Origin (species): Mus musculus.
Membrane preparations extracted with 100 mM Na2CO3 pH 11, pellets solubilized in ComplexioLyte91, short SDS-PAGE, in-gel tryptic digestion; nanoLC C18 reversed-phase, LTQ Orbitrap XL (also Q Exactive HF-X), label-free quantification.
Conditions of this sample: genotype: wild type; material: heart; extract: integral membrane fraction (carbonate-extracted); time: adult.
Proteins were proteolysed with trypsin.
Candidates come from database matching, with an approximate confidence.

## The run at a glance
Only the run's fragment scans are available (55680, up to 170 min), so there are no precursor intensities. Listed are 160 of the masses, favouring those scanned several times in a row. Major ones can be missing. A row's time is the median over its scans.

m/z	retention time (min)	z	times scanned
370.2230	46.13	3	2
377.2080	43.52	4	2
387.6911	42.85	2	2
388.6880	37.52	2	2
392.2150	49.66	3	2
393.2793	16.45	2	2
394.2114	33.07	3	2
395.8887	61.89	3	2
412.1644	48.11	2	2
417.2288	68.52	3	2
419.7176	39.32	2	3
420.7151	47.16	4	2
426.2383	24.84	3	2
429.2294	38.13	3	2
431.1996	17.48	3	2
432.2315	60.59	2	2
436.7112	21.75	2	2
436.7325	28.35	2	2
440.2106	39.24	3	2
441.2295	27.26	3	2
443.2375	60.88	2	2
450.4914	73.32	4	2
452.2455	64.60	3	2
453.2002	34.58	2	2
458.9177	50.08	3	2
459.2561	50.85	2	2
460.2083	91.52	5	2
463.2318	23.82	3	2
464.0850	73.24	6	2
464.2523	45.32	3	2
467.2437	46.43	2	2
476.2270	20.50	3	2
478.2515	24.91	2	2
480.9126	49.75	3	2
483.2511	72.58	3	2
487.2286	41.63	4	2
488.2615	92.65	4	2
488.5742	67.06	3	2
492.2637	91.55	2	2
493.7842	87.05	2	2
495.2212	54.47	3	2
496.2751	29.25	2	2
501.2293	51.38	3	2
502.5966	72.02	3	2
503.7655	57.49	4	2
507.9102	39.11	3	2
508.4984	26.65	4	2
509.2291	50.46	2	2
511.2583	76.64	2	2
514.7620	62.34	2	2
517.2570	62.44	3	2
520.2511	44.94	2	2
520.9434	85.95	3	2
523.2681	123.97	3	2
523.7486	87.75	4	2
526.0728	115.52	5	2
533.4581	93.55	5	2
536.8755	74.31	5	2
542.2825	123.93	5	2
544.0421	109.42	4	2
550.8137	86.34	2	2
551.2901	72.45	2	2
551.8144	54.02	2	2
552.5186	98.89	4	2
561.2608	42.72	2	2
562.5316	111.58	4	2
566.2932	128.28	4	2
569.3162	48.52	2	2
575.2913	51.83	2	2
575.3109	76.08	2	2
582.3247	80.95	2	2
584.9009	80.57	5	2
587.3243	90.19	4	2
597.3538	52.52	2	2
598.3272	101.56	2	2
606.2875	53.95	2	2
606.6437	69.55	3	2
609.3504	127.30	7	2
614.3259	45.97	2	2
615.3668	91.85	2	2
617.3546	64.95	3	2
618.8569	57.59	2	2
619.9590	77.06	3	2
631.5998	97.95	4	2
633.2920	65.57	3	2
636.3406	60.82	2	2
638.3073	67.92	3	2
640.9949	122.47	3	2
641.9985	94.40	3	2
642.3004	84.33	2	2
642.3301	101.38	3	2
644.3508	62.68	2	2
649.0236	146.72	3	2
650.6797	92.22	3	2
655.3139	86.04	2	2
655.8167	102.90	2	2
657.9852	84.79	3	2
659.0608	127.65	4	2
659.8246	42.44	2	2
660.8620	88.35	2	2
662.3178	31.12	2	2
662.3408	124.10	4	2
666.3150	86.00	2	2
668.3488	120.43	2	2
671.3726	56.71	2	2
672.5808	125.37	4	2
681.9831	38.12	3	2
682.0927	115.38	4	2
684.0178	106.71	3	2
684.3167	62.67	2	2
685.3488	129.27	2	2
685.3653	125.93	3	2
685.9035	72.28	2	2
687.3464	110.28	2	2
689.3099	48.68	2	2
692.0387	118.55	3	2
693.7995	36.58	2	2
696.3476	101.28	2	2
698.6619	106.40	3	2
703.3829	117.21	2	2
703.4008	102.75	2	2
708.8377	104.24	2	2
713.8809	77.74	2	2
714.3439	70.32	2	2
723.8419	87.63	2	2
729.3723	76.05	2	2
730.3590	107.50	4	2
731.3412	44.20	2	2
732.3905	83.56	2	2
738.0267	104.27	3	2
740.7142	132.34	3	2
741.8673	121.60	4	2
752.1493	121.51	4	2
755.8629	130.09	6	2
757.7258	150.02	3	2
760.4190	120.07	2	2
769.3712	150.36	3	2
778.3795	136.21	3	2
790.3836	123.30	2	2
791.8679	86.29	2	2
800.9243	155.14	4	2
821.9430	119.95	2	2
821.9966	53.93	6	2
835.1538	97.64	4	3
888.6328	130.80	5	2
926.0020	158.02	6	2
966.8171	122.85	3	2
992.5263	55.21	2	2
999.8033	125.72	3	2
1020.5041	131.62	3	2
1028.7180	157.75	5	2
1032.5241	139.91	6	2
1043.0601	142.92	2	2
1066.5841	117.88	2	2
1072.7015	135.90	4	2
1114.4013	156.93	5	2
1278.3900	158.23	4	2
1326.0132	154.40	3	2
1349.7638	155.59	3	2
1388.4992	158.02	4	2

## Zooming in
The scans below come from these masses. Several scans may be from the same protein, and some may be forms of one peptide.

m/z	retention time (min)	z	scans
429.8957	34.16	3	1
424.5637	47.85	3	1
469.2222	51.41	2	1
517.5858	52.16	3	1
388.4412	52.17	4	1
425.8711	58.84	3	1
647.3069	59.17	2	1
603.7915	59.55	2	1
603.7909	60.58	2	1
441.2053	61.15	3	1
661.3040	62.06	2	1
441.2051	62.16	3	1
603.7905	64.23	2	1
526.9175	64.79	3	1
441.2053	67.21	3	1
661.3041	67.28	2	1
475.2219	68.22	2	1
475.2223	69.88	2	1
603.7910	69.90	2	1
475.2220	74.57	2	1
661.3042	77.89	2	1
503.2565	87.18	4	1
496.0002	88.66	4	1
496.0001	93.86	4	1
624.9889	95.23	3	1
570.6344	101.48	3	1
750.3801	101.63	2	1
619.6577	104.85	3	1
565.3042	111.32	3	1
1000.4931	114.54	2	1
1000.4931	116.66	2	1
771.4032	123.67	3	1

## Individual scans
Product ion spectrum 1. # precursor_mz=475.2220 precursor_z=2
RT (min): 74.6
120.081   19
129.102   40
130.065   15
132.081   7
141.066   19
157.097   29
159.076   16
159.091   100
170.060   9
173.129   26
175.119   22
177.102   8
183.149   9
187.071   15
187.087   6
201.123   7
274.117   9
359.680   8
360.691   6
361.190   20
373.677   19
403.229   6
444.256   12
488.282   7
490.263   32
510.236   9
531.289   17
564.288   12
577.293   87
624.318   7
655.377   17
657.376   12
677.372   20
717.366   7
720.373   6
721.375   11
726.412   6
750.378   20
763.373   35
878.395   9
Peaks accounted for:
* 175.12 = y1 +R
* 403.23 = y3 +LS[Formyl]
* 490.26 = y4 +S
* 577.29 = y5 +S
* 763.37 = y6 +W
* 878.40 = y7 +D
* 187.07 = b2 +AD
* 373.68 = y6-NH3(2+)
* 159.08 = a2
* 173.13 = int SL-CO
* 201.12 = int SL
* 274.12 = int WS
* 159.09 = immonium W
Best hit: ADWSSLS[Formyl]R
Match confidence: moderate
Alternatives: ADWSS[Formyl]LSR (very weak)

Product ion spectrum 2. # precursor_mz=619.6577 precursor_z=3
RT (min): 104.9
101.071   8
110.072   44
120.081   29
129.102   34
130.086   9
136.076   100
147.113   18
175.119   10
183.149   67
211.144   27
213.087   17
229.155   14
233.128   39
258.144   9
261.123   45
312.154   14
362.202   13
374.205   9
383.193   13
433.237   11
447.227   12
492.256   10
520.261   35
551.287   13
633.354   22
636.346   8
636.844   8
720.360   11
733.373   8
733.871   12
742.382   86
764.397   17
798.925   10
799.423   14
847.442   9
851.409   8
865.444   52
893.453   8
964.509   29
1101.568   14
Peaks accounted for:
* 147.11 = y1 +K
* 362.20 = y3 +SQ
* 433.24 = y4 +A
* 633.35 = y6 +LS
* 764.40 = y7 +M
* 865.44 = y8 +T
* 964.51 = y9 +V
* 1101.57 = y10 +H
* 551.29 = y10(2+)
* 636.35 = y12(2+) +VA
* 742.38 = y14(2+) +PD
* 798.93 = y15(2+) +L
* 847.44 = y16(2+) +P
* 261.12 = b2 +YP
* 374.21 = b3 +L
* 893.45 = b8
* 447.23 = b8(2+)
* 129.10 = y1-H2O
* 130.09 = y1-NH3
* 258.14 = y2-NH3
* 733.37 = y14-H2O(2+)
* 733.87 = y14-NH3(2+)
* 233.13 = a2
* 183.15 = int PL-CO
* 211.14 = int PL
* 213.09 = int PD
* 312.15 = int PDV
* 383.19 = int PDVA
* 101.07 = immonium Q
* 110.07 = immonium H
* 136.08 = immonium Y
* 636.84 = y12(2+) 13C
* 799.42 = y15(2+) 13C
Best hit: YPLPDVAHVTMLSASQK
Match confidence: very strong

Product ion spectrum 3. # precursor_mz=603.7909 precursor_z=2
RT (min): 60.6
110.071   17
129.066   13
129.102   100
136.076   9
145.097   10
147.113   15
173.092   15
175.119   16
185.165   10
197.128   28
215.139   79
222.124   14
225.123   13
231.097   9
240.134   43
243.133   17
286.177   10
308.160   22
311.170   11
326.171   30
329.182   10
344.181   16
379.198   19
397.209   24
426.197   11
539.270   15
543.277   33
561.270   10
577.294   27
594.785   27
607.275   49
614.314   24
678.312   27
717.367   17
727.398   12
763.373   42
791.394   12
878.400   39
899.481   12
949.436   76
Peaks accounted for:
* 175.12 = y1 +R
* 577.29 = y5
* 763.37 = y6 +W
* 878.40 = y7 +D
* 949.44 = y8 +A
* 539.27 = y9(2+) +K
* 329.18 = b3 +EKA
* 240.13 = b2-H2O
* 311.17 = b3-H2O
* 426.20 = b4-H2O
* 594.79 = prec-H2O(2+)
Best hit: EKADWS[Formyl]SLSR
Match confidence: very weak
Alternatives: EKADWSS[Formyl]LSR (very weak); EKADWSSLS[Formyl]R (very weak)

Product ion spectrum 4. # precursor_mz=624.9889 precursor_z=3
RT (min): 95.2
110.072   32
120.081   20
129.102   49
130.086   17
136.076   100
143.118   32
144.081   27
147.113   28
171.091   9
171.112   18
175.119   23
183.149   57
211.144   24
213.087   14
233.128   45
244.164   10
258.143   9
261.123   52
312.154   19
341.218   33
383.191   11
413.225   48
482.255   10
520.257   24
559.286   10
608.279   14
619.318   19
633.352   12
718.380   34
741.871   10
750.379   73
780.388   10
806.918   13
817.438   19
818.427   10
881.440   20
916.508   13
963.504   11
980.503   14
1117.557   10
Compared with scan 2, this peptide measures about 15.99 Da heavier. Shared peaks include that scan's b2, y1 and y6. Shifted by that mass, divided by the ion's charge: that scan's y7 to 780.39, y8 to 881.44, y9 to 980.50, y10 to 1117.56, y10(2+) to 559.29.
Peaks accounted for:
* 147.11 = y1 +K
* 633.35 = y6
* 780.39 = y7 +M[Oxidation]
* 881.44 = y8 +T
* 980.50 = y9 +V
* 1117.56 = y10 +H
* 559.29 = y10(2+)
* 750.38 = y14(2+)
* 806.92 = y15(2+) +L
* 261.12 = b2 +YP
* 129.10 = y1-H2O
* 130.09 = y1-NH3
* 258.14 = y2-NH3
* 817.44 = y8-CH4SO
* 916.51 = y9-CH4SO
* 718.38 = y14-CH4SO(2+)
* 741.87 = y14-NH3(2+)
* 233.13 = a2
* 619.32 = prec-NH3(3+)
* 143.12 = int VA-CO
* 171.11 = int VA
* 183.15 = int PL-CO
* 211.14 = int PL
* 213.09 = int PD
* 312.15 = int PDV
* 383.19 = int PDVA
* 110.07 = immonium H
* 136.08 = immonium Y
Best hit: YPLPDVAHVTM[Oxidation]LSASQK
Match confidence: very strong

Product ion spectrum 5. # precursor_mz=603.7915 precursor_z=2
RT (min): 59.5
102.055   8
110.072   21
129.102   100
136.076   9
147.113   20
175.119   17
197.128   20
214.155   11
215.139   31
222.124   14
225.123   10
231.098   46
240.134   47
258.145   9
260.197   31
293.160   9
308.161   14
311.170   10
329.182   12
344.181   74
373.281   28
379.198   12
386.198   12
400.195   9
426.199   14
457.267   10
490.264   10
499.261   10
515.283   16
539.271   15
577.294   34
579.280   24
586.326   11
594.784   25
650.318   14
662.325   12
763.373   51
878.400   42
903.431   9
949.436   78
Peaks accounted for:
* 175.12 = y1 +R
* 490.26 = y4 +SLS[Formyl]
* 577.29 = y5 +S
* 763.37 = y6 +W
* 878.40 = y7 +D
* 949.44 = y8 +A
* 539.27 = y9(2+) +K
* 258.15 = b2 +EK
* 329.18 = b3 +A
* 240.13 = b2-H2O
* 311.17 = b3-H2O
* 426.20 = b4-H2O
* 102.06 = a1
* 594.78 = prec-H2O(2+)
Best hit: EKADWSSLS[Formyl]R
Match confidence: weak
Alternatives: EKADWSS[Formyl]LSR (weak)

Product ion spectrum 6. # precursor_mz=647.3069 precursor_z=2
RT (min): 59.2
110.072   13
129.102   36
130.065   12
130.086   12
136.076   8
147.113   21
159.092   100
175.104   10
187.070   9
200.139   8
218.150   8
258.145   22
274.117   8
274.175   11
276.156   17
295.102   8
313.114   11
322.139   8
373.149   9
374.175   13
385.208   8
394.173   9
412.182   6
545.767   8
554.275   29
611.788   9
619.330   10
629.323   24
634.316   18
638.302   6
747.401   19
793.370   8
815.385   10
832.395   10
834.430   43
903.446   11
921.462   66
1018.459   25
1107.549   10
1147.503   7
Peaks accounted for:
* 147.11 = y1 +K
* 276.16 = y2 +E
* 634.32 = y5 +SRD
* 747.40 = y6 +L
* 834.43 = y7 +S
* 921.46 = y8 +S
* 1107.55 = y9 +W
* 554.28 = y9(2+)
* 611.79 = y10(2+) +D
* 187.07 = b2 +AD
* 373.15 = b3 +W
* 1018.46 = b9
* 1147.50 = b10 +E
* 129.10 = y1-H2O
* 130.09 = y1-NH3
* 258.15 = y2-H2O
* 545.77 = y9-NH3(2+)
* 638.30 = prec-H2O(2+)
* 274.12 = int WS
* 159.09 = immonium W
Best hit: ADWSSLSRDEK
Match confidence: very strong

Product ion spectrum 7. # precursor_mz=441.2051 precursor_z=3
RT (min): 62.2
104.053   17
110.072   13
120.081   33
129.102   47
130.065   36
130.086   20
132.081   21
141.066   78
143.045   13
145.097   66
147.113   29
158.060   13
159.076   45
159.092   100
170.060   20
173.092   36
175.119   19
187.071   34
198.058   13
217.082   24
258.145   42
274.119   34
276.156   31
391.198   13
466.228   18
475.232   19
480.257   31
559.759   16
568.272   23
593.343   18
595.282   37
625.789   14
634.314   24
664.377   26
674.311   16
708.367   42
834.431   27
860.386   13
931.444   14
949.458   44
Relative to scan 6, this peptide measures about 27.99 Da heavier. Recurring here: scan 6's b2, y1, y2, y5 and y7. Moved by the same mass, divided by the ion's charge: that scan's y8 to 949.46, y9(2+) to 568.27, y10(2+) to 625.79.
Peaks accounted for:
* 147.11 = y1 +K
* 276.16 = y2 +E
* 634.31 = y5 +SRD
* 834.43 = y7 +SL
* 949.46 = y8 +S[Formyl]
* 475.23 = y8(2+)
* 568.27 = y9(2+) +W
* 625.79 = y10(2+) +D
* 187.07 = b2 +AD
* 129.10 = y1-H2O
* 130.09 = y1-NH3
* 258.15 = y2-H2O
* 466.23 = y8-H2O(2+)
* 559.76 = y9-NH3(2+)
* 159.08 = a2
* 159.09 = immonium W
Best hit: ADWS[Formyl]SLSRDEK
Match confidence: strong

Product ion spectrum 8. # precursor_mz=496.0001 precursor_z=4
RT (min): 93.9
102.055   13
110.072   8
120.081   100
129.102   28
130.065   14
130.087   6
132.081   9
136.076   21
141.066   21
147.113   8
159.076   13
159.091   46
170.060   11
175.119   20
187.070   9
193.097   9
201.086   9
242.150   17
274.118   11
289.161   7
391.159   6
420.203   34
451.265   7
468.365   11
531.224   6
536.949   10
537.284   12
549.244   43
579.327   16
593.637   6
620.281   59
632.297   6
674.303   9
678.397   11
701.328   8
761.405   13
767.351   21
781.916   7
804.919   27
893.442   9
Peaks accounted for:
* 175.12 = y1 +R
* 451.27 = y3 +LY
* 579.33 = y4 +Q
* 678.40 = y5 +V
* 761.41 = y12(2+)
* 804.92 = y13(2+) +S
* 536.95 = y13(3+)
* 187.07 = b2 +AD
* 159.08 = a2
* 102.06 = immonium E
* 136.08 = immonium Y
* 159.09 = immonium W
* 537.28 = y13(3+) 13C
Best hit: ADWSSLS[Formyl]RDEKVQLYR
Match confidence: very weak
Alternatives: ADWSS[Formyl]LSRDEKVQLYR (very weak)

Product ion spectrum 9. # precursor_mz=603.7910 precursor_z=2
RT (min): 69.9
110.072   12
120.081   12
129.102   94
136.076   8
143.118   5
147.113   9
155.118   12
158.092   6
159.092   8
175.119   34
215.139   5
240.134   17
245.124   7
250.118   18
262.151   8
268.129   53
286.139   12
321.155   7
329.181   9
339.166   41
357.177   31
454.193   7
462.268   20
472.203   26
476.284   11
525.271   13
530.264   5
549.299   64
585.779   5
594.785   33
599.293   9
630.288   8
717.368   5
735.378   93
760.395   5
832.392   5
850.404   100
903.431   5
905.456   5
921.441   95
Peaks accounted for:
* 175.12 = y1 +R
* 262.15 = y2 +S
* 462.27 = y4 +SL
* 549.30 = y5 +S
* 735.38 = y6 +W
* 850.40 = y7 +D
* 921.44 = y8 +A
* 525.27 = y9(2+) +K
* 286.14 = b2 +[Formyl]-EK
* 357.18 = b3 +A
* 472.20 = b4 +D
* 158.09 = y1-NH3
* 245.12 = y2-NH3
* 717.37 = y6-H2O
* 832.39 = y7-H2O
* 903.43 = y8-H2O
* 268.13 = b2-H2O
* 339.17 = b3-H2O
* 454.19 = b4-H2O
* 329.18 = a3
* 594.79 = prec-H2O(2+)
* 159.09 = immonium W
Best hit: [Formyl]-EKADWSSLSR
Match confidence: strong

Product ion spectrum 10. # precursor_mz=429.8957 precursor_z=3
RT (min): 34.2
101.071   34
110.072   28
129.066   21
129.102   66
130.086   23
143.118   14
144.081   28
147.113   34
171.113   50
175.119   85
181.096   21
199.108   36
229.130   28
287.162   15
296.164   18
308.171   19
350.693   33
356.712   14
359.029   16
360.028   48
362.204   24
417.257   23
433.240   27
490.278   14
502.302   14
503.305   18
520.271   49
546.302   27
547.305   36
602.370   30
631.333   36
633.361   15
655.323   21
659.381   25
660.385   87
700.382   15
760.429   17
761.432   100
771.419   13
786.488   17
Against scan 2, this peptide measures about 569.29 Da lighter. Shared peaks include that scan's y1, y3, y4 and y6.
Peaks accounted for:
* 147.11 = y1 +K
* 362.20 = y3 +SQ
* 433.24 = y4 +A
* 520.27 = y5 +S
* 633.36 = y6 +L
* 171.11 = b2 +VA
* 308.17 = b3 +H
* 655.32 = b6 +VTM[Oxidation]
* 129.10 = y1-H2O
* 130.09 = y1-NH3
* 490.28 = b5-H2O
* 143.12 = a2
* 101.07 = immonium Q
* 110.07 = immonium H
Best hit: VAHVTM[Oxidation]LSASQK
Match confidence: very strong

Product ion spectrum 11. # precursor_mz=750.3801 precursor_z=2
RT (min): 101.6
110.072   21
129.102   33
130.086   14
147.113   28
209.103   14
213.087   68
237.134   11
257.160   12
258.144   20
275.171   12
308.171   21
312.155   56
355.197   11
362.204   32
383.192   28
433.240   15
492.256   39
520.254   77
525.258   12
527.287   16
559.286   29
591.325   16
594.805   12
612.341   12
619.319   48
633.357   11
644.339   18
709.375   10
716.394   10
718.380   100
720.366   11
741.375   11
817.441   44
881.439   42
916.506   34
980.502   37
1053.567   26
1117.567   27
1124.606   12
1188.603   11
Against scan 10, the neutral mass is about 212.08 Da heavier. Recurring here: scan 10's y1, y3, y4 and y6. Shifted by that mass: scan 10's b2 to 383.19 (b4 here), b3 to 520.25 (b5 here).
Peaks accounted for:
* 147.11 = y1 +K
* 275.17 = y2 +Q
* 362.20 = y3 +S
* 433.24 = y4 +A
* 633.36 = y6 +LS
* 881.44 = y8 +TM[Oxidation]
* 1117.57 = y10 +HV
* 559.29 = y10(2+)
* 1188.60 = y11 +A
* 594.81 = y11(2+)
* 644.34 = y12(2+) +V
* 213.09 = b2 +PD
* 312.16 = b3 +V
* 383.19 = b4 +A
* 520.25 = b5 +H
* 619.32 = b6 +V
* 720.37 = b7 +T
* 129.10 = y1-H2O
* 130.09 = y1-NH3
* 257.16 = y2-H2O
* 258.14 = y2-NH3
* 716.39 = y7-CH4SO
* 817.44 = y8-CH4SO
* 916.51 = y9-CH4SO
* 1053.57 = y10-CH4SO
* 527.29 = y10-CH4SO(2+)
* 1124.61 = y11-CH4SO
* 612.34 = y12-CH4SO(2+)
* 525.26 = b10-H2O(2+)
* 355.20 = a4
* 492.26 = a5
* 591.33 = a6
* 718.38 = prec-CH4SO(2+)
* 741.38 = prec-H2O(2+)
* 209.10 = int AH
* 237.13 = int HV
* 308.17 = int VAH
* 110.07 = immonium H
Best hit: PDVAHVTM[Oxidation]LSASQK
Match confidence: very strong

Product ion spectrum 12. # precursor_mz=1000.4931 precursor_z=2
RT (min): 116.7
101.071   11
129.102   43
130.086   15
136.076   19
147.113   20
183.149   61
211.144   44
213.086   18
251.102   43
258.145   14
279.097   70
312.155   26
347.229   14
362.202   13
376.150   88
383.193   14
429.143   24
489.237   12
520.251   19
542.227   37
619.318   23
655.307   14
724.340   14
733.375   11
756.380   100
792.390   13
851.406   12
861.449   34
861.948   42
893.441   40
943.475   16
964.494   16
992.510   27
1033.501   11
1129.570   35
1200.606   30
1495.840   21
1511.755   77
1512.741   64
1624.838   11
Peaks accounted for:
* 147.11 = y1 +K
* 362.20 = y3 +SQ
* 792.39 = y7
* 893.44 = y8 +T
* 992.51 = y9 +V
* 1129.57 = y10 +H
* 1200.61 = y11 +A
* 1511.76 = y14 +PDV
* 756.38 = y14(2+)
* 1624.84 = y15 +L
* 861.45 = y16(2+) +P
* 279.10 = b2 +DY
* 376.15 = b3 +P
* 489.24 = b4 +L
* 129.10 = y1-H2O
* 130.09 = y1-NH3
* 258.15 = y2-NH3
* 251.10 = a2
* 183.15 = int PL-CO
* 211.14 = int PL
* 213.09 = int PD
* 312.16 = int PDV
* 383.19 = int PDVA
* 520.25 = int PDVAH
* 619.32 = int PDVAHV
* 101.07 = immonium Q
* 136.08 = immonium Y
* 861.95 = y16(2+) 13C
Best hit: DYPLPDVAHVTMLS[Formyl]ASQK
Match confidence: moderate

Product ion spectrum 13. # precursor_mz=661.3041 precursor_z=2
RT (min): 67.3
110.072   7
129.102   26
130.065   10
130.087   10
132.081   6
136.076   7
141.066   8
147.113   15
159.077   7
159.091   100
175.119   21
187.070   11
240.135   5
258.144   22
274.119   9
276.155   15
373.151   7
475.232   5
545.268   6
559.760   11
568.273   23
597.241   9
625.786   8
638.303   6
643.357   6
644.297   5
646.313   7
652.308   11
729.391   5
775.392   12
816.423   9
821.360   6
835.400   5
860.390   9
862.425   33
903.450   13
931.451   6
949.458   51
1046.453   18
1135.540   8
Same neutral mass as scan 7, in a different charge state, but 5 min later. A modification may sit on another residue here, which would move the fragments between the two sites. The peaks in common include that scan's b2, y1, y2, y8, y8(2+), y9(2+) and y10(2+).
Peaks accounted for:
* 147.11 = y1 +K
* 276.16 = y2 +E
* 775.39 = y6
* 862.43 = y7 +S
* 949.46 = y8 +S
* 475.23 = y8(2+)
* 1135.54 = y9 +W
* 568.27 = y9(2+)
* 625.79 = y10(2+) +D
* 187.07 = b2 +AD
* 373.15 = b3 +W
* 1046.45 = b9
* 129.10 = y1-H2O
* 130.09 = y1-NH3
* 258.14 = y2-H2O
* 644.30 = y5-H2O
* 931.45 = y8-H2O
* 559.76 = y9-NH3(2+)
* 159.08 = a2
* 274.12 = int WS
* 159.09 = immonium W
Best hit: ADWSSLS[Formyl]RDEK
Match confidence: moderate

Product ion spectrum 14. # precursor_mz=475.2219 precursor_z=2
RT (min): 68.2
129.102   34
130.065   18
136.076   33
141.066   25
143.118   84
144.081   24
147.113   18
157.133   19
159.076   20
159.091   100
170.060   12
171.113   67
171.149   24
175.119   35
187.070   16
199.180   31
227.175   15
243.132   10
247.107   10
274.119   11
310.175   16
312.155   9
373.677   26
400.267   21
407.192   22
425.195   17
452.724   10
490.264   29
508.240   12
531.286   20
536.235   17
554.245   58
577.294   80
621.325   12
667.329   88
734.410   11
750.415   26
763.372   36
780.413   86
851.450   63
Peaks accounted for:
* 175.12 = y1 +R
* 490.26 = y4 +S[Formyl]LS
* 577.29 = y5 +S
* 763.37 = y6 +W
* 187.07 = b2 +AD
* 373.68 = y6-NH3(2+)
* 159.08 = a2
* 159.09 = immonium W
Best hit: ADWSS[Formyl]LSR
Match confidence: weak
Alternatives: ADWSSLS[Formyl]R (weak)

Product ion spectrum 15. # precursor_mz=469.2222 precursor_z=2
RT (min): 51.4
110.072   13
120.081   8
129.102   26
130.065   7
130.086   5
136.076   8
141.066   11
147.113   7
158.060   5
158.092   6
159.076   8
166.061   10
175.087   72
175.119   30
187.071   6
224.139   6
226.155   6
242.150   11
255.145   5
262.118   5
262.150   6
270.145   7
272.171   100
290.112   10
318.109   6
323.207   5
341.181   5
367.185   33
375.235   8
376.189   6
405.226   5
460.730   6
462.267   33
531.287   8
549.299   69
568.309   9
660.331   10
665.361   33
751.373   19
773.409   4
Against scan 6, the neutral mass is about 356.17 Da lighter. Recurring here: that scan's b2. Moved by the same mass, divided by the ion's charge: scan 6's y9 to 751.37 (y6 here), y9(2+) to 376.19 (y6(2+) here).
Peaks accounted for:
* 175.12 = y1 +R
* 262.15 = y2 +S
* 375.24 = y3 +L
* 462.27 = y4 +S
* 549.30 = y5 +S
* 751.37 = y6 +W[Oxidation]
* 376.19 = y6(2+)
* 187.07 = b2 +AD
* 158.09 = y1-NH3
* 531.29 = y5-H2O
* 367.19 = y6-H2O(2+)
* 159.08 = a2
Best hit: ADW[Oxidation]SSLSR
Match confidence: strong

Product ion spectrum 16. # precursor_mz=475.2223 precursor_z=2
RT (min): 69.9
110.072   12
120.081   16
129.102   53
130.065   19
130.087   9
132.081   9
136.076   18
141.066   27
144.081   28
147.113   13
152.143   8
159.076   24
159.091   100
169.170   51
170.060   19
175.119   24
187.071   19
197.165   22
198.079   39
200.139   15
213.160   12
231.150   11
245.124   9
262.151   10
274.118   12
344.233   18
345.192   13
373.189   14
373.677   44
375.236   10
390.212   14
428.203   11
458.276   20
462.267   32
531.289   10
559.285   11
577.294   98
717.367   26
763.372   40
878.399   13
Relative to scan 9, the neutral mass is about 257.14 Da lighter. Recurring here: scan 9's y1, y2 and y4.
Peaks accounted for:
* 175.12 = y1 +R
* 262.15 = y2 +S
* 375.24 = y3 +L
* 462.27 = y4 +S
* 577.29 = y5 +S[Formyl]
* 763.37 = y6 +W
* 878.40 = y7 +D
* 187.07 = b2 +AD
* 245.12 = y2-NH3
* 559.29 = y5-H2O
* 373.19 = y6-H2O(2+)
* 373.68 = y6-NH3(2+)
* 159.08 = a2
* 159.09 = immonium W
Best hit: ADWS[Formyl]SLSR
Match confidence: strong

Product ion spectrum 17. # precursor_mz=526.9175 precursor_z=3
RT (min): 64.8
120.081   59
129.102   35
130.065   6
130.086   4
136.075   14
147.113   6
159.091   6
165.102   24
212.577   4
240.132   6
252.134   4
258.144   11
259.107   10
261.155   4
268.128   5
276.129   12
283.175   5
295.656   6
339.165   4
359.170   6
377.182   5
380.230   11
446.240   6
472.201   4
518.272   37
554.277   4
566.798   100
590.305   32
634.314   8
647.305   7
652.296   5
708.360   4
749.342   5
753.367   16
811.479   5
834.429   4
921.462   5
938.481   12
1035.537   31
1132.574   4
Peaks accounted for:
* 147.11 = y1 +K
* 634.31 = y5
* 834.43 = y7 +SL
* 921.46 = y8 +S
* 554.28 = y9(2+) +W
* 647.31 = y11(2+) +AD
* 472.20 = b4
* 652.30 = b11(2+)
* 129.10 = y1-H2O
* 130.09 = y1-NH3
* 268.13 = b2-H2O
* 339.17 = b3-H2O
* 258.14 = a2
* 159.09 = immonium W
Best hit: [Formyl]-EKADWSSLSRDEK
Match confidence: very weak
Alternatives: EK[Formyl]ADWSSLSRDEK (very weak)

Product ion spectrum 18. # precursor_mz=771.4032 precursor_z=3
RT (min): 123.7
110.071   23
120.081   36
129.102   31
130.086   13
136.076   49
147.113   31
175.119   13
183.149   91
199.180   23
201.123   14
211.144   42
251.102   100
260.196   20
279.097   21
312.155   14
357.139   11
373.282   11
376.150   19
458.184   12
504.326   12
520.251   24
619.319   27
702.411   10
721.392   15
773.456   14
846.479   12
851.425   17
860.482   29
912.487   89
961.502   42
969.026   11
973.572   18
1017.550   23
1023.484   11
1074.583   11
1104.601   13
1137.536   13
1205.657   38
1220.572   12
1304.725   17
Peaks accounted for:
* 147.11 = y1 +K
* 260.20 = y2 +L
* 702.41 = y6
* 773.46 = y7 +A
* 860.48 = y8 +S
* 973.57 = y9 +L
* 1104.60 = y10 +M
* 1205.66 = y11 +T
* 1304.73 = y12 +V
* 721.39 = y13(2+) +H
* 912.49 = y17(2+)
* 969.03 = y18(2+) +L
* 1017.55 = y19(2+) +P
* 279.10 = b2 +DY
* 376.15 = b3 +P
* 129.10 = y1-H2O
* 130.09 = y1-NH3
* 251.10 = a2
* 183.15 = int PL-CO
* 201.12 = int VT
* 211.14 = int PL
* 312.16 = int PDV
* 520.25 = int PDVAH
* 619.32 = int PDVAHV
* 110.07 = immonium H
* 136.08 = immonium Y
Best hit: DYPLPDVAHVTMLSAS[Formyl]QKALK
Match confidence: strong

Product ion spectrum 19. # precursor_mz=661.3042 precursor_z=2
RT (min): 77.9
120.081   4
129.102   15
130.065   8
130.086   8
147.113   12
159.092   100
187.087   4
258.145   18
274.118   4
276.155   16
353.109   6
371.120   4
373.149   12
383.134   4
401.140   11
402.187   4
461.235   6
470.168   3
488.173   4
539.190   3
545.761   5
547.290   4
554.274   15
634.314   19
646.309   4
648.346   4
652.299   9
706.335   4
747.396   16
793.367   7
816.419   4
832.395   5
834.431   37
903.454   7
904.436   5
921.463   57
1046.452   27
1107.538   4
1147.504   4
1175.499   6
The same neutral mass as scan 7, at another charge, but 16 min later. A modification may sit on another residue here, which would move the fragments between the two sites. Shared peaks include that scan's y1, y2, y5 and y7.
Peaks accounted for:
* 147.11 = y1 +K
* 276.16 = y2 +E
* 634.31 = y5 +SRD
* 747.40 = y6 +L
* 834.43 = y7 +S
* 921.46 = y8 +S
* 461.24 = y8(2+)
* 1107.54 = y9 +W
* 554.27 = y9(2+)
* 401.14 = b3 +[Formyl]-ADW
* 488.17 = b4 +S
* 1046.45 = b9
* 1175.50 = b10 +E
* 129.10 = y1-H2O
* 130.09 = y1-NH3
* 258.15 = y2-H2O
* 816.42 = y7-H2O
* 903.45 = y8-H2O
* 904.44 = y8-NH3
* 545.76 = y9-NH3(2+)
* 383.13 = b3-H2O
* 470.17 = b4-H2O
* 373.15 = a3
* 1147.50 = a10
* 652.30 = prec-H2O(2+)
* 274.12 = int WS
* 159.09 = immonium W
Best hit: [Formyl]-ADWSSLSRDEK
Match confidence: strong

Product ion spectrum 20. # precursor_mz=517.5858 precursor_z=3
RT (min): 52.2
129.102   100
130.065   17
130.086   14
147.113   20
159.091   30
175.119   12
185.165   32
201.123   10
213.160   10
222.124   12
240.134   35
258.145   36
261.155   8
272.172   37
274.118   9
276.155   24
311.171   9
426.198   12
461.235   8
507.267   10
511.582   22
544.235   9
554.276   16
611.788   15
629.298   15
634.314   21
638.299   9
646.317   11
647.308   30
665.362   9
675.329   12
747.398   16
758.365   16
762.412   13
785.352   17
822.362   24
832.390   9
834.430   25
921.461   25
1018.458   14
Relative to scan 6, this peptide measures about 257.14 Da heavier. The peaks in common include scan 6's y1, y2, y5, y6, y7, y8, y9(2+) and y10(2+).
Peaks accounted for:
* 147.11 = y1 +K
* 276.16 = y2 +E
* 634.31 = y5 +SRD
* 747.40 = y6 +L
* 834.43 = y7 +S
* 921.46 = y8 +S
* 461.24 = y8(2+)
* 554.28 = y9(2+) +W
* 611.79 = y10(2+) +D
* 647.31 = y11(2+) +A
* 258.15 = b2 +EK
* 638.30 = b11(2+)
* 129.10 = y1-H2O
* 130.09 = y1-NH3
* 240.13 = b2-H2O
* 311.17 = b3-H2O
* 426.20 = b4-H2O
* 629.30 = b11-H2O(2+)
* 511.58 = prec-H2O(3+)
* 201.12 = int SL
* 274.12 = int WS
* 159.09 = immonium W
Best hit: EKADWSSLSRDEK
Match confidence: very strong

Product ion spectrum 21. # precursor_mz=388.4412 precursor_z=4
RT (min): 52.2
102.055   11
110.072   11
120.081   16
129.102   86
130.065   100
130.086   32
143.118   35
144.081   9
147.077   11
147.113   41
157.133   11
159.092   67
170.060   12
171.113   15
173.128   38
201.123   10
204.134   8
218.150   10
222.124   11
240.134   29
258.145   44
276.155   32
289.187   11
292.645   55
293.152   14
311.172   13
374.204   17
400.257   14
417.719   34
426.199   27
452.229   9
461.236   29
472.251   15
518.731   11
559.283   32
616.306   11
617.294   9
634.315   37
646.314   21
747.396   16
The same neutral mass as scan 20, at another charge and at about the same time. Shared peaks include that scan's b2, y1, y2, y5, y6 and y8(2+).
Peaks accounted for:
* 147.11 = y1 +K
* 276.16 = y2 +E
* 634.32 = y5 +SRD
* 747.40 = y6 +L
* 374.20 = y6(2+)
* 417.72 = y7(2+) +S
* 461.24 = y8(2+) +S
* 258.15 = b2 +EK
* 129.10 = y1-H2O
* 130.09 = y1-NH3
* 616.31 = y5-H2O
* 617.29 = y5-NH3
* 452.23 = y8-H2O(2+)
* 240.13 = b2-H2O
* 311.17 = b3-H2O
* 426.20 = b4-H2O
* 102.06 = a1
* 173.13 = int SL-CO
* 201.12 = int SL
* 472.25 = int LSRD
* 159.09 = immonium W
Best hit: EKADWSSLSRDEK
Match confidence: very strong

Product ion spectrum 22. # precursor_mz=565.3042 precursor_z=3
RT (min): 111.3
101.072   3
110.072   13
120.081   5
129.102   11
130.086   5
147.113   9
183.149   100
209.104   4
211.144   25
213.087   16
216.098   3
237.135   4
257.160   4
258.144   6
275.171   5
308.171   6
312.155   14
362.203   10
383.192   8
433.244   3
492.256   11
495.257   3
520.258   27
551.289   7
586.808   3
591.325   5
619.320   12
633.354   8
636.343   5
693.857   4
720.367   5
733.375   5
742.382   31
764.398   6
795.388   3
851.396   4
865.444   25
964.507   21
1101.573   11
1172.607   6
Against scan 2, the neutral mass is about 163.06 Da lighter. The peaks in common include that scan's y6, y7, y8, y9, y10, y10(2+), y12(2+) and y14(2+). Shifted by that mass: that scan's b3 to 211.14 (b2 here).
Peaks accounted for:
* 147.11 = y1 +K
* 275.17 = y2 +Q
* 362.20 = y3 +S
* 433.24 = y4 +A
* 633.35 = y6 +LS
* 764.40 = y7 +M
* 865.44 = y8 +T
* 964.51 = y9 +V
* 1101.57 = y10 +H
* 551.29 = y10(2+)
* 1172.61 = y11 +A
* 586.81 = y11(2+)
* 636.34 = y12(2+) +V
* 693.86 = y13(2+) +D
* 742.38 = y14(2+) +P
* 495.26 = y14(3+)
* 211.14 = b2 +PL
* 129.10 = y1-H2O
* 130.09 = y1-NH3
* 257.16 = y2-H2O
* 258.14 = y2-NH3
* 733.38 = y14-H2O(2+)
* 183.15 = a2
* 209.10 = int AH
* 213.09 = int PD
* 216.10 = int SQ
* 237.14 = int HV
* 308.17 = int VAH
* 312.16 = int PDV
* 383.19 = int PDVA
* 619.32 = int PDVAHV
* 101.07 = immonium Q
* 110.07 = immonium H
Best hit: PLPDVAHVTMLSASQK
Match confidence: very strong

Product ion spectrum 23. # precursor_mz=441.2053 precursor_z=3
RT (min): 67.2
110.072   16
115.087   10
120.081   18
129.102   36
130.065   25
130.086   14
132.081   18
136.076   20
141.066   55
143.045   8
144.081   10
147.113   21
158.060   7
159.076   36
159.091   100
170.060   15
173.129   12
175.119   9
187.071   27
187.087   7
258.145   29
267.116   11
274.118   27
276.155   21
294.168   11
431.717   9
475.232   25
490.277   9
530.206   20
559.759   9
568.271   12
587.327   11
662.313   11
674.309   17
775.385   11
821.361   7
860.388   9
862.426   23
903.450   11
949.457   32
Same precursor as scan 7, but 5 min later. A modification may sit on another residue here, which would move the fragments between the two sites. Recurring here: that scan's b2, y1, y2, y8, y8(2+) and y9(2+).
Peaks accounted for:
* 147.11 = y1 +K
* 276.16 = y2 +E
* 662.31 = y5 +S[Formyl]RD
* 862.43 = y7 +SL
* 431.72 = y7(2+)
* 949.46 = y8 +S
* 475.23 = y8(2+)
* 568.27 = y9(2+) +W
* 187.07 = b2 +AD
* 129.10 = y1-H2O
* 130.09 = y1-NH3
* 258.15 = y2-H2O
* 187.09 = y3-H2O(2+)
* 559.76 = y9-NH3(2+)
* 159.08 = a2
* 274.12 = int WS
* 159.09 = immonium W
Best hit: ADWSSLS[Formyl]RDEK
Match confidence: strong

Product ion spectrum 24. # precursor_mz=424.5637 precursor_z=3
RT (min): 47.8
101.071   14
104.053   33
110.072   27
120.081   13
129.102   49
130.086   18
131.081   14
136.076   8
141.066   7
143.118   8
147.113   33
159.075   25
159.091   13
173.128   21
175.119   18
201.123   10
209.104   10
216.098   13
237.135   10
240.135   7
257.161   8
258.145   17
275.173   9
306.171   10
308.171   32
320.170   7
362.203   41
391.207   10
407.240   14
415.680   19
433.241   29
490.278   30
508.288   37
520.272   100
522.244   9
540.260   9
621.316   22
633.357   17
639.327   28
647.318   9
Against scan 10, this peptide measures about 16.00 Da lighter. Recurring here: that scan's b3, y1, y3, y4, y5 and y6. Moved by the same mass: scan 10's b6 to 639.33.
Peaks accounted for:
* 147.11 = y1 +K
* 275.17 = y2 +Q
* 362.20 = y3 +S
* 433.24 = y4 +A
* 520.27 = y5 +S
* 633.36 = y6 +L
* 308.17 = b3 +VAH
* 407.24 = b4 +V
* 508.29 = b5 +T
* 639.33 = b6 +M
* 320.17 = b6(2+)
* 129.10 = y1-H2O
* 130.09 = y1-NH3
* 257.16 = y2-H2O
* 258.15 = y2-NH3
* 490.28 = b5-H2O
* 621.32 = b6-H2O
* 143.12 = a2
* 131.08 = int SA-CO
* 141.07 = int SA-H2O
* 159.08 = int SA
* 173.13 = int VT-CO
* 201.12 = int VT
* 209.10 = int AH
* 216.10 = int SQ
* 237.14 = int HV
* 101.07 = immonium Q
* 104.05 = immonium M
* 110.07 = immonium H
Best hit: VAHVTMLSASQK
Match confidence: very strong

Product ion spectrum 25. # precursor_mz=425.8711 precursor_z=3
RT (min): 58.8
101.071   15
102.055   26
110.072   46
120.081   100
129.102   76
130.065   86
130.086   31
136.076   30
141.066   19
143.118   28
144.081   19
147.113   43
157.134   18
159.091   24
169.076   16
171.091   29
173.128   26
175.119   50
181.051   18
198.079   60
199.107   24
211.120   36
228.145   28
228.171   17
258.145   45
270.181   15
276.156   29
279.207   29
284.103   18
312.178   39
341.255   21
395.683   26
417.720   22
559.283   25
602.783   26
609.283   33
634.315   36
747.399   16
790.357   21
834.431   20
Compared with scan 6, the neutral mass is about 18.01 Da lighter. Recurring here: that scan's y1, y2, y5, y6 and y7. Moved by the same mass, divided by the ion's charge: scan 6's y10(2+) to 602.78.
Peaks accounted for:
* 147.11 = y1 +K
* 276.16 = y2 +E
* 634.32 = y5 +SRD
* 747.40 = y6 +L
* 834.43 = y7 +S
* 417.72 = y7(2+)
* 602.78 = y10(2+) +D[Dehydrated]WS
* 129.10 = y1-H2O
* 130.09 = y1-NH3
* 258.15 = y2-H2O
* 141.07 = a2
* 102.06 = immonium E
* 159.09 = immonium W
Best hit: AD[Dehydrated]WSSLSRDEK
Match confidence: moderate
Alternatives: ADWS[Dehydrated]SLSRDEK (very weak)

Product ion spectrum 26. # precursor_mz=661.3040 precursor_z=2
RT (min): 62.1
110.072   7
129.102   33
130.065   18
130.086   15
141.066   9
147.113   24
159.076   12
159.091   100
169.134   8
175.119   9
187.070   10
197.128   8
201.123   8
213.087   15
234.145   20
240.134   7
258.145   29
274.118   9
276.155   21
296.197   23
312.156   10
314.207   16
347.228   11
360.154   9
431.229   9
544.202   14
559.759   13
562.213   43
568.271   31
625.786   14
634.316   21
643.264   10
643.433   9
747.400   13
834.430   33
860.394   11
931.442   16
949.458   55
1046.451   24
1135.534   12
The same neutral mass as scan 7, in a different charge state and at about the same time. The peaks in common include that scan's b2, y1, y2, y5, y7, y8, y9(2+) and y10(2+).
Peaks accounted for:
* 147.11 = y1 +K
* 276.16 = y2 +E
* 634.32 = y5 +SRD
* 747.40 = y6 +L
* 834.43 = y7 +S
* 949.46 = y8 +S[Formyl]
* 1135.53 = y9 +W
* 568.27 = y9(2+)
* 625.79 = y10(2+) +D
* 187.07 = b2 +AD
* 1046.45 = b9
* 129.10 = y1-H2O
* 130.09 = y1-NH3
* 258.15 = y2-H2O
* 559.76 = y9-NH3(2+)
* 159.08 = a2
* 201.12 = int SL
* 159.09 = immonium W
Best hit: ADWS[Formyl]SLSRDEK
Match confidence: strong

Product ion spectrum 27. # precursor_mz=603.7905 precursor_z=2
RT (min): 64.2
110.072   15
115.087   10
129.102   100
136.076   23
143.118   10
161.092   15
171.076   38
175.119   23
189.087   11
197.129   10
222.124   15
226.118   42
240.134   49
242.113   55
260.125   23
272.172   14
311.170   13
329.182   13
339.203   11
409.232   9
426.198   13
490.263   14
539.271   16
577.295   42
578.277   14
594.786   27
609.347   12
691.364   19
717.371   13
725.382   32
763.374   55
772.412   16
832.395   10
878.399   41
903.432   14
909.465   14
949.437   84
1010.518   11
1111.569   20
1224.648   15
Peaks accounted for:
* 175.12 = y1 +R
* 490.26 = y4 +SLS[Formyl]
* 577.30 = y5 +S
* 763.37 = y6 +W
* 878.40 = y7 +D
* 949.44 = y8 +A
* 539.27 = y9(2+) +K
* 329.18 = b3 +EKA
* 240.13 = b2-H2O
* 311.17 = b3-H2O
* 426.20 = b4-H2O
* 594.79 = prec-H2O(2+)
Best hit: EKADWSSLS[Formyl]R
Match confidence: weak
Alternatives: EKADWSS[Formyl]LSR (weak)

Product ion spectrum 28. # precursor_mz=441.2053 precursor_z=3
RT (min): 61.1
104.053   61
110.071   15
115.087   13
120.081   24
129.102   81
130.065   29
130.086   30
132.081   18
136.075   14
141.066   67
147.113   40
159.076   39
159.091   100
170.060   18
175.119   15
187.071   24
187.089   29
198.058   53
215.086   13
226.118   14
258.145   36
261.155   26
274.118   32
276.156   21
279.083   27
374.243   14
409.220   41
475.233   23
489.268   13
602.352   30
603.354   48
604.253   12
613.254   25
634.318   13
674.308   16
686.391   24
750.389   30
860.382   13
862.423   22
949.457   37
Same precursor as scan 23, but 6 min earlier. A modification may sit on another residue here, which would move the fragments between the two sites. Recurring here: that scan's b2, y1, y2, y7, y8 and y8(2+).
Peaks accounted for:
* 147.11 = y1 +K
* 276.16 = y2 +E
* 634.32 = y5 +SRD
* 862.42 = y7 +S[Formyl]L
* 949.46 = y8 +S
* 475.23 = y8(2+)
* 187.07 = b2 +AD
* 129.10 = y1-H2O
* 130.09 = y1-NH3
* 258.15 = y2-H2O
* 187.09 = y3-H2O(2+)
* 159.08 = a2
* 159.09 = immonium W
Best hit: ADWSS[Formyl]LSRDEK
Match confidence: moderate

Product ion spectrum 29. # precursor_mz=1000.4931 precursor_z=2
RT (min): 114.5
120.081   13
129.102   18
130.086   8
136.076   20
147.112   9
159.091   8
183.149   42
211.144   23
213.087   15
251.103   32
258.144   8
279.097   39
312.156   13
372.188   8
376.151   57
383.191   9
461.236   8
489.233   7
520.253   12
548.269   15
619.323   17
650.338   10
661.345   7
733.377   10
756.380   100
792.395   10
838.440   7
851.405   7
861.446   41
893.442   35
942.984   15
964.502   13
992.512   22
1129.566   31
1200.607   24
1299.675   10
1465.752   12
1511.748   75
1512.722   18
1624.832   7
Against scan 18, this peptide measures about 312.22 Da lighter. Recurring here: scan 18's b2, b3 and y1. Moved by the same mass: scan 18's y7 to 461.24 (y4 here), y8 to 548.27 (y5 here), y9 to 661.35 (y6 here), y10 to 792.40 (y7 here), y11 to 893.44 (y8 here).
Peaks accounted for:
* 147.11 = y1 +K
* 461.24 = y4 +AS[Formyl]Q
* 548.27 = y5 +S
* 661.35 = y6 +L
* 792.40 = y7 +M
* 893.44 = y8 +T
* 992.51 = y9 +V
* 1129.57 = y10 +H
* 1200.61 = y11 +A
* 1299.68 = y12 +V
* 650.34 = y12(2+)
* 1511.75 = y14 +PD
* 756.38 = y14(2+)
* 1624.83 = y15 +L
* 861.45 = y16(2+) +P
* 942.98 = y17(2+) +Y
* 279.10 = b2 +DY
* 376.15 = b3 +P
* 489.23 = b4 +L
* 129.10 = y1-H2O
* 130.09 = y1-NH3
* 258.14 = y2-NH3
* 372.19 = y3-H2O
* 251.10 = a2
* 183.15 = int PL-CO
* 211.14 = int PL
* 213.09 = int PD
* 312.16 = int PDV
* 383.19 = int PDVA
* 520.25 = int PDVAH
* 619.32 = int PDVAHV
* 136.08 = immonium Y
Best hit: DYPLPDVAHVTMLSAS[Formyl]QK
Match confidence: strong

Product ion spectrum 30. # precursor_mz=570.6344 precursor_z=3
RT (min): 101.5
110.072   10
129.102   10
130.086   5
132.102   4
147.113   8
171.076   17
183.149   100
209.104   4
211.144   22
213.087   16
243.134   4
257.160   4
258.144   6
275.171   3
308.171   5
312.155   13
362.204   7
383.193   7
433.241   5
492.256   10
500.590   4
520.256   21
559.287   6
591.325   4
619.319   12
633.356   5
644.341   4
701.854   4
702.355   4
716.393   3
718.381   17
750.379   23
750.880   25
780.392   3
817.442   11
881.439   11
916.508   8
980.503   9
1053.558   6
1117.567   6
Compared with scan 22, the neutral mass is about 15.99 Da heavier. Shared peaks include that scan's b2, y1, y2, y3, y4 and y6. Moved by the same mass, divided by the ion's charge: that scan's y7 to 780.39, y8 to 881.44, y9 to 980.50, y10 to 1117.57, y10(2+) to 559.29.
Peaks accounted for:
* 147.11 = y1 +K
* 275.17 = y2 +Q
* 362.20 = y3 +S
* 433.24 = y4 +A
* 633.36 = y6 +LS
* 780.39 = y7 +M[Oxidation]
* 881.44 = y8 +T
* 980.50 = y9 +V
* 1117.57 = y10 +H
* 559.29 = y10(2+)
* 644.34 = y12(2+) +VA
* 701.85 = y13(2+) +D
* 750.38 = y14(2+) +P
* 500.59 = y14(3+)
* 211.14 = b2 +PL
* 129.10 = y1-H2O
* 130.09 = y1-NH3
* 257.16 = y2-H2O
* 258.14 = y2-NH3
* 716.39 = y7-CH4SO
* 817.44 = y8-CH4SO
* 916.51 = y9-CH4SO
* 718.38 = y14-CH4SO(2+)
* 183.15 = a2
* 209.10 = int AH
* 213.09 = int PD
* 308.17 = int VAH
* 312.16 = int PDV
* 383.19 = int PDVA
* 619.32 = int PDVAHV
* 110.07 = immonium H
* 702.36 = y13(2+) 13C
* 750.88 = y14(2+) 13C
Best hit: PLPDVAHVTM[Oxidation]LSASQK
Match confidence: very strong

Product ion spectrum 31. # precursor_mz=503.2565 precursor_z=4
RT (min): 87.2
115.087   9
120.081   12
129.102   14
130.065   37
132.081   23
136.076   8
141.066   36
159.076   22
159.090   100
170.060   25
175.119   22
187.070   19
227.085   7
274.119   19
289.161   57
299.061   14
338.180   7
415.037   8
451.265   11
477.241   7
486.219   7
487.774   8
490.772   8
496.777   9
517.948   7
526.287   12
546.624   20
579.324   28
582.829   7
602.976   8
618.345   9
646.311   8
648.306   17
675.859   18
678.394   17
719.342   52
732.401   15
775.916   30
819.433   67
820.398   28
Against scan 23, this peptide measures about 688.40 Da heavier. The peaks in common include scan 23's b2. Moved by the same mass, divided by the ion's charge: scan 23's y7(2+) to 775.92 (y12(2+) here), y8(2+) to 819.43 (y13(2+) here).
Peaks accounted for:
* 175.12 = y1 +R
* 338.18 = y2 +Y
* 451.27 = y3 +L
* 579.32 = y4 +Q
* 678.39 = y5 +V
* 496.78 = y7(2+) +EK[Carbamidomethyl]
* 675.86 = y10(2+) +SRD
* 732.40 = y11(2+) +L
* 775.92 = y12(2+) +S
* 819.43 = y13(2+) +S
* 546.62 = y13(3+)
* 187.07 = b2 +AD
* 487.77 = y7-H2O(2+)
* 159.08 = a2
* 274.12 = int WS
* 136.08 = immonium Y
* 159.09 = immonium W
Best hit: ADWSSLSRDEK[Carbamidomethyl]VQLYR
Match confidence: moderate
Alternatives: ADWSSLSRDE[Carbamidomethyl]KVQLYR (very weak)

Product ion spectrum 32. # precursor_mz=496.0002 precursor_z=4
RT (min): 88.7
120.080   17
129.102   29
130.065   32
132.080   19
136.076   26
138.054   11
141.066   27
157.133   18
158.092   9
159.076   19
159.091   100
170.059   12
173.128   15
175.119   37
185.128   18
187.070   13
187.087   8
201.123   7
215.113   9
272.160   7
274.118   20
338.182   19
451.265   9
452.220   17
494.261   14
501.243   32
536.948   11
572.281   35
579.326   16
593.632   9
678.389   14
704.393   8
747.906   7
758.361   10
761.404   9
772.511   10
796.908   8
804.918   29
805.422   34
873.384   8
Peaks accounted for:
* 175.12 = y1 +R
* 338.18 = y2 +Y
* 451.27 = y3 +L
* 579.33 = y4 +Q
* 678.39 = y5 +V
* 761.40 = y12(2+)
* 804.92 = y13(2+) +S
* 536.95 = y13(3+)
* 187.07 = b2 +AD
* 158.09 = y1-NH3
* 159.08 = a2
* 173.13 = int LS-CO
* 201.12 = int LS
* 274.12 = int WS
* 136.08 = immonium Y
* 159.09 = immonium W
* 805.42 = y13(2+) 13C
Best hit: ADWSS[Formyl]LSRDEKVQLYR
Match confidence: very weak
Alternatives: ADWSSLS[Formyl]RDEKVQLYR (very weak); ADWSSLSRDEK[Formyl]VQLYR (very weak)

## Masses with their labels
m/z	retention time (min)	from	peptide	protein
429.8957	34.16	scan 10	VAHVTM[Oxidation]LSASQK	Cox4i1
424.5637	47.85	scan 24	VAHVTMLSASQK	Cox4i1
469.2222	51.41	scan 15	ADW[Oxidation]SSLSR	Cox4i1
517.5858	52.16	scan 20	EKADWSSLSRDEK	Cox4i1
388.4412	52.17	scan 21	EKADWSSLSRDEK	Cox4i1
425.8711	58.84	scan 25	AD[Dehydrated]WSSLSRDEK (site uncertain)	Cox4i1
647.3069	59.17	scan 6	ADWSSLSRDEK	Cox4i1
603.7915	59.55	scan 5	EKADWSSLS[Formyl]R (site uncertain)	Cox4i1
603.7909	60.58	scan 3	EKADWS[Formyl]SLSR (site uncertain)	Cox4i1
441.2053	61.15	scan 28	ADWSS[Formyl]LSRDEK (uncertain)	Cox4i1, if the peptide is right
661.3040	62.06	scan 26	ADWS[Formyl]SLSRDEK	Cox4i1
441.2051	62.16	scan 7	ADWS[Formyl]SLSRDEK	Cox4i1
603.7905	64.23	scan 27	EKADWSSLS[Formyl]R (site uncertain)	Cox4i1
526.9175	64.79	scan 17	[Formyl]-EKADWSSLSRDEK (only a guess)	Cox4i1, if the peptide is right
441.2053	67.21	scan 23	ADWSSLS[Formyl]RDEK	Cox4i1
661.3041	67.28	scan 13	ADWSSLS[Formyl]RDEK (uncertain)	Cox4i1, if the peptide is right
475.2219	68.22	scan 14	ADWSS[Formyl]LSR (site uncertain)	Cox4i1
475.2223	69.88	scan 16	ADWS[Formyl]SLSR	Cox4i1
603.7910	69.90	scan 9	[Formyl]-EKADWSSLSR	Cox4i1
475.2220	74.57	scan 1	ADWSSLS[Formyl]R (site uncertain)	Cox4i1
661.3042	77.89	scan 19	[Formyl]-ADWSSLSRDEK	Cox4i1
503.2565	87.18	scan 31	ADWSSLSRDEK[Carbamidomethyl]VQLYR (uncertain)	Cox4i1, if the peptide is right
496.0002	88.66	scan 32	ADWSS[Formyl]LSRDEKVQLYR (site uncertain)	Cox4i1
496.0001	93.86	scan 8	ADWSSLS[Formyl]RDEKVQLYR (only a guess)	Cox4i1, if the peptide is right
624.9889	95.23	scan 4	YPLPDVAHVTM[Oxidation]LSASQK	Cox4i1
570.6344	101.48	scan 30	PLPDVAHVTM[Oxidation]LSASQK	Cox4i1
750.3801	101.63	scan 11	PDVAHVTM[Oxidation]LSASQK	Cox4i1
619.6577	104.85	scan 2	YPLPDVAHVTMLSASQK	Cox4i1
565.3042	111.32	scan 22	PLPDVAHVTMLSASQK	Cox4i1
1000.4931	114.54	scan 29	DYPLPDVAHVTMLSAS[Formyl]QK	Cox4i1
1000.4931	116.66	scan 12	DYPLPDVAHVTMLS[Formyl]ASQK (uncertain)	Cox4i1, if the peptide is right
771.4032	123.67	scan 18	DYPLPDVAHVTMLSAS[Formyl]QKALK	Cox4i1

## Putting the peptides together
- Scans 1, 2, 3, 4, 5, 6, 7, 9, 10, 11, 14, 15, 16, 18, 19, 20, 21, 22, 23, 24, 25, 26, 27, 29, 30 and 32: 11 peptides of Cytochrome c oxidase subunit 4 isoform 1, mitochondrial (Cox4i1, P19783). These scans cover residues 43-63 and 66-83 of its 169 residues. Scans 8, 12, 13, 17, 28 and 31 may belong here too.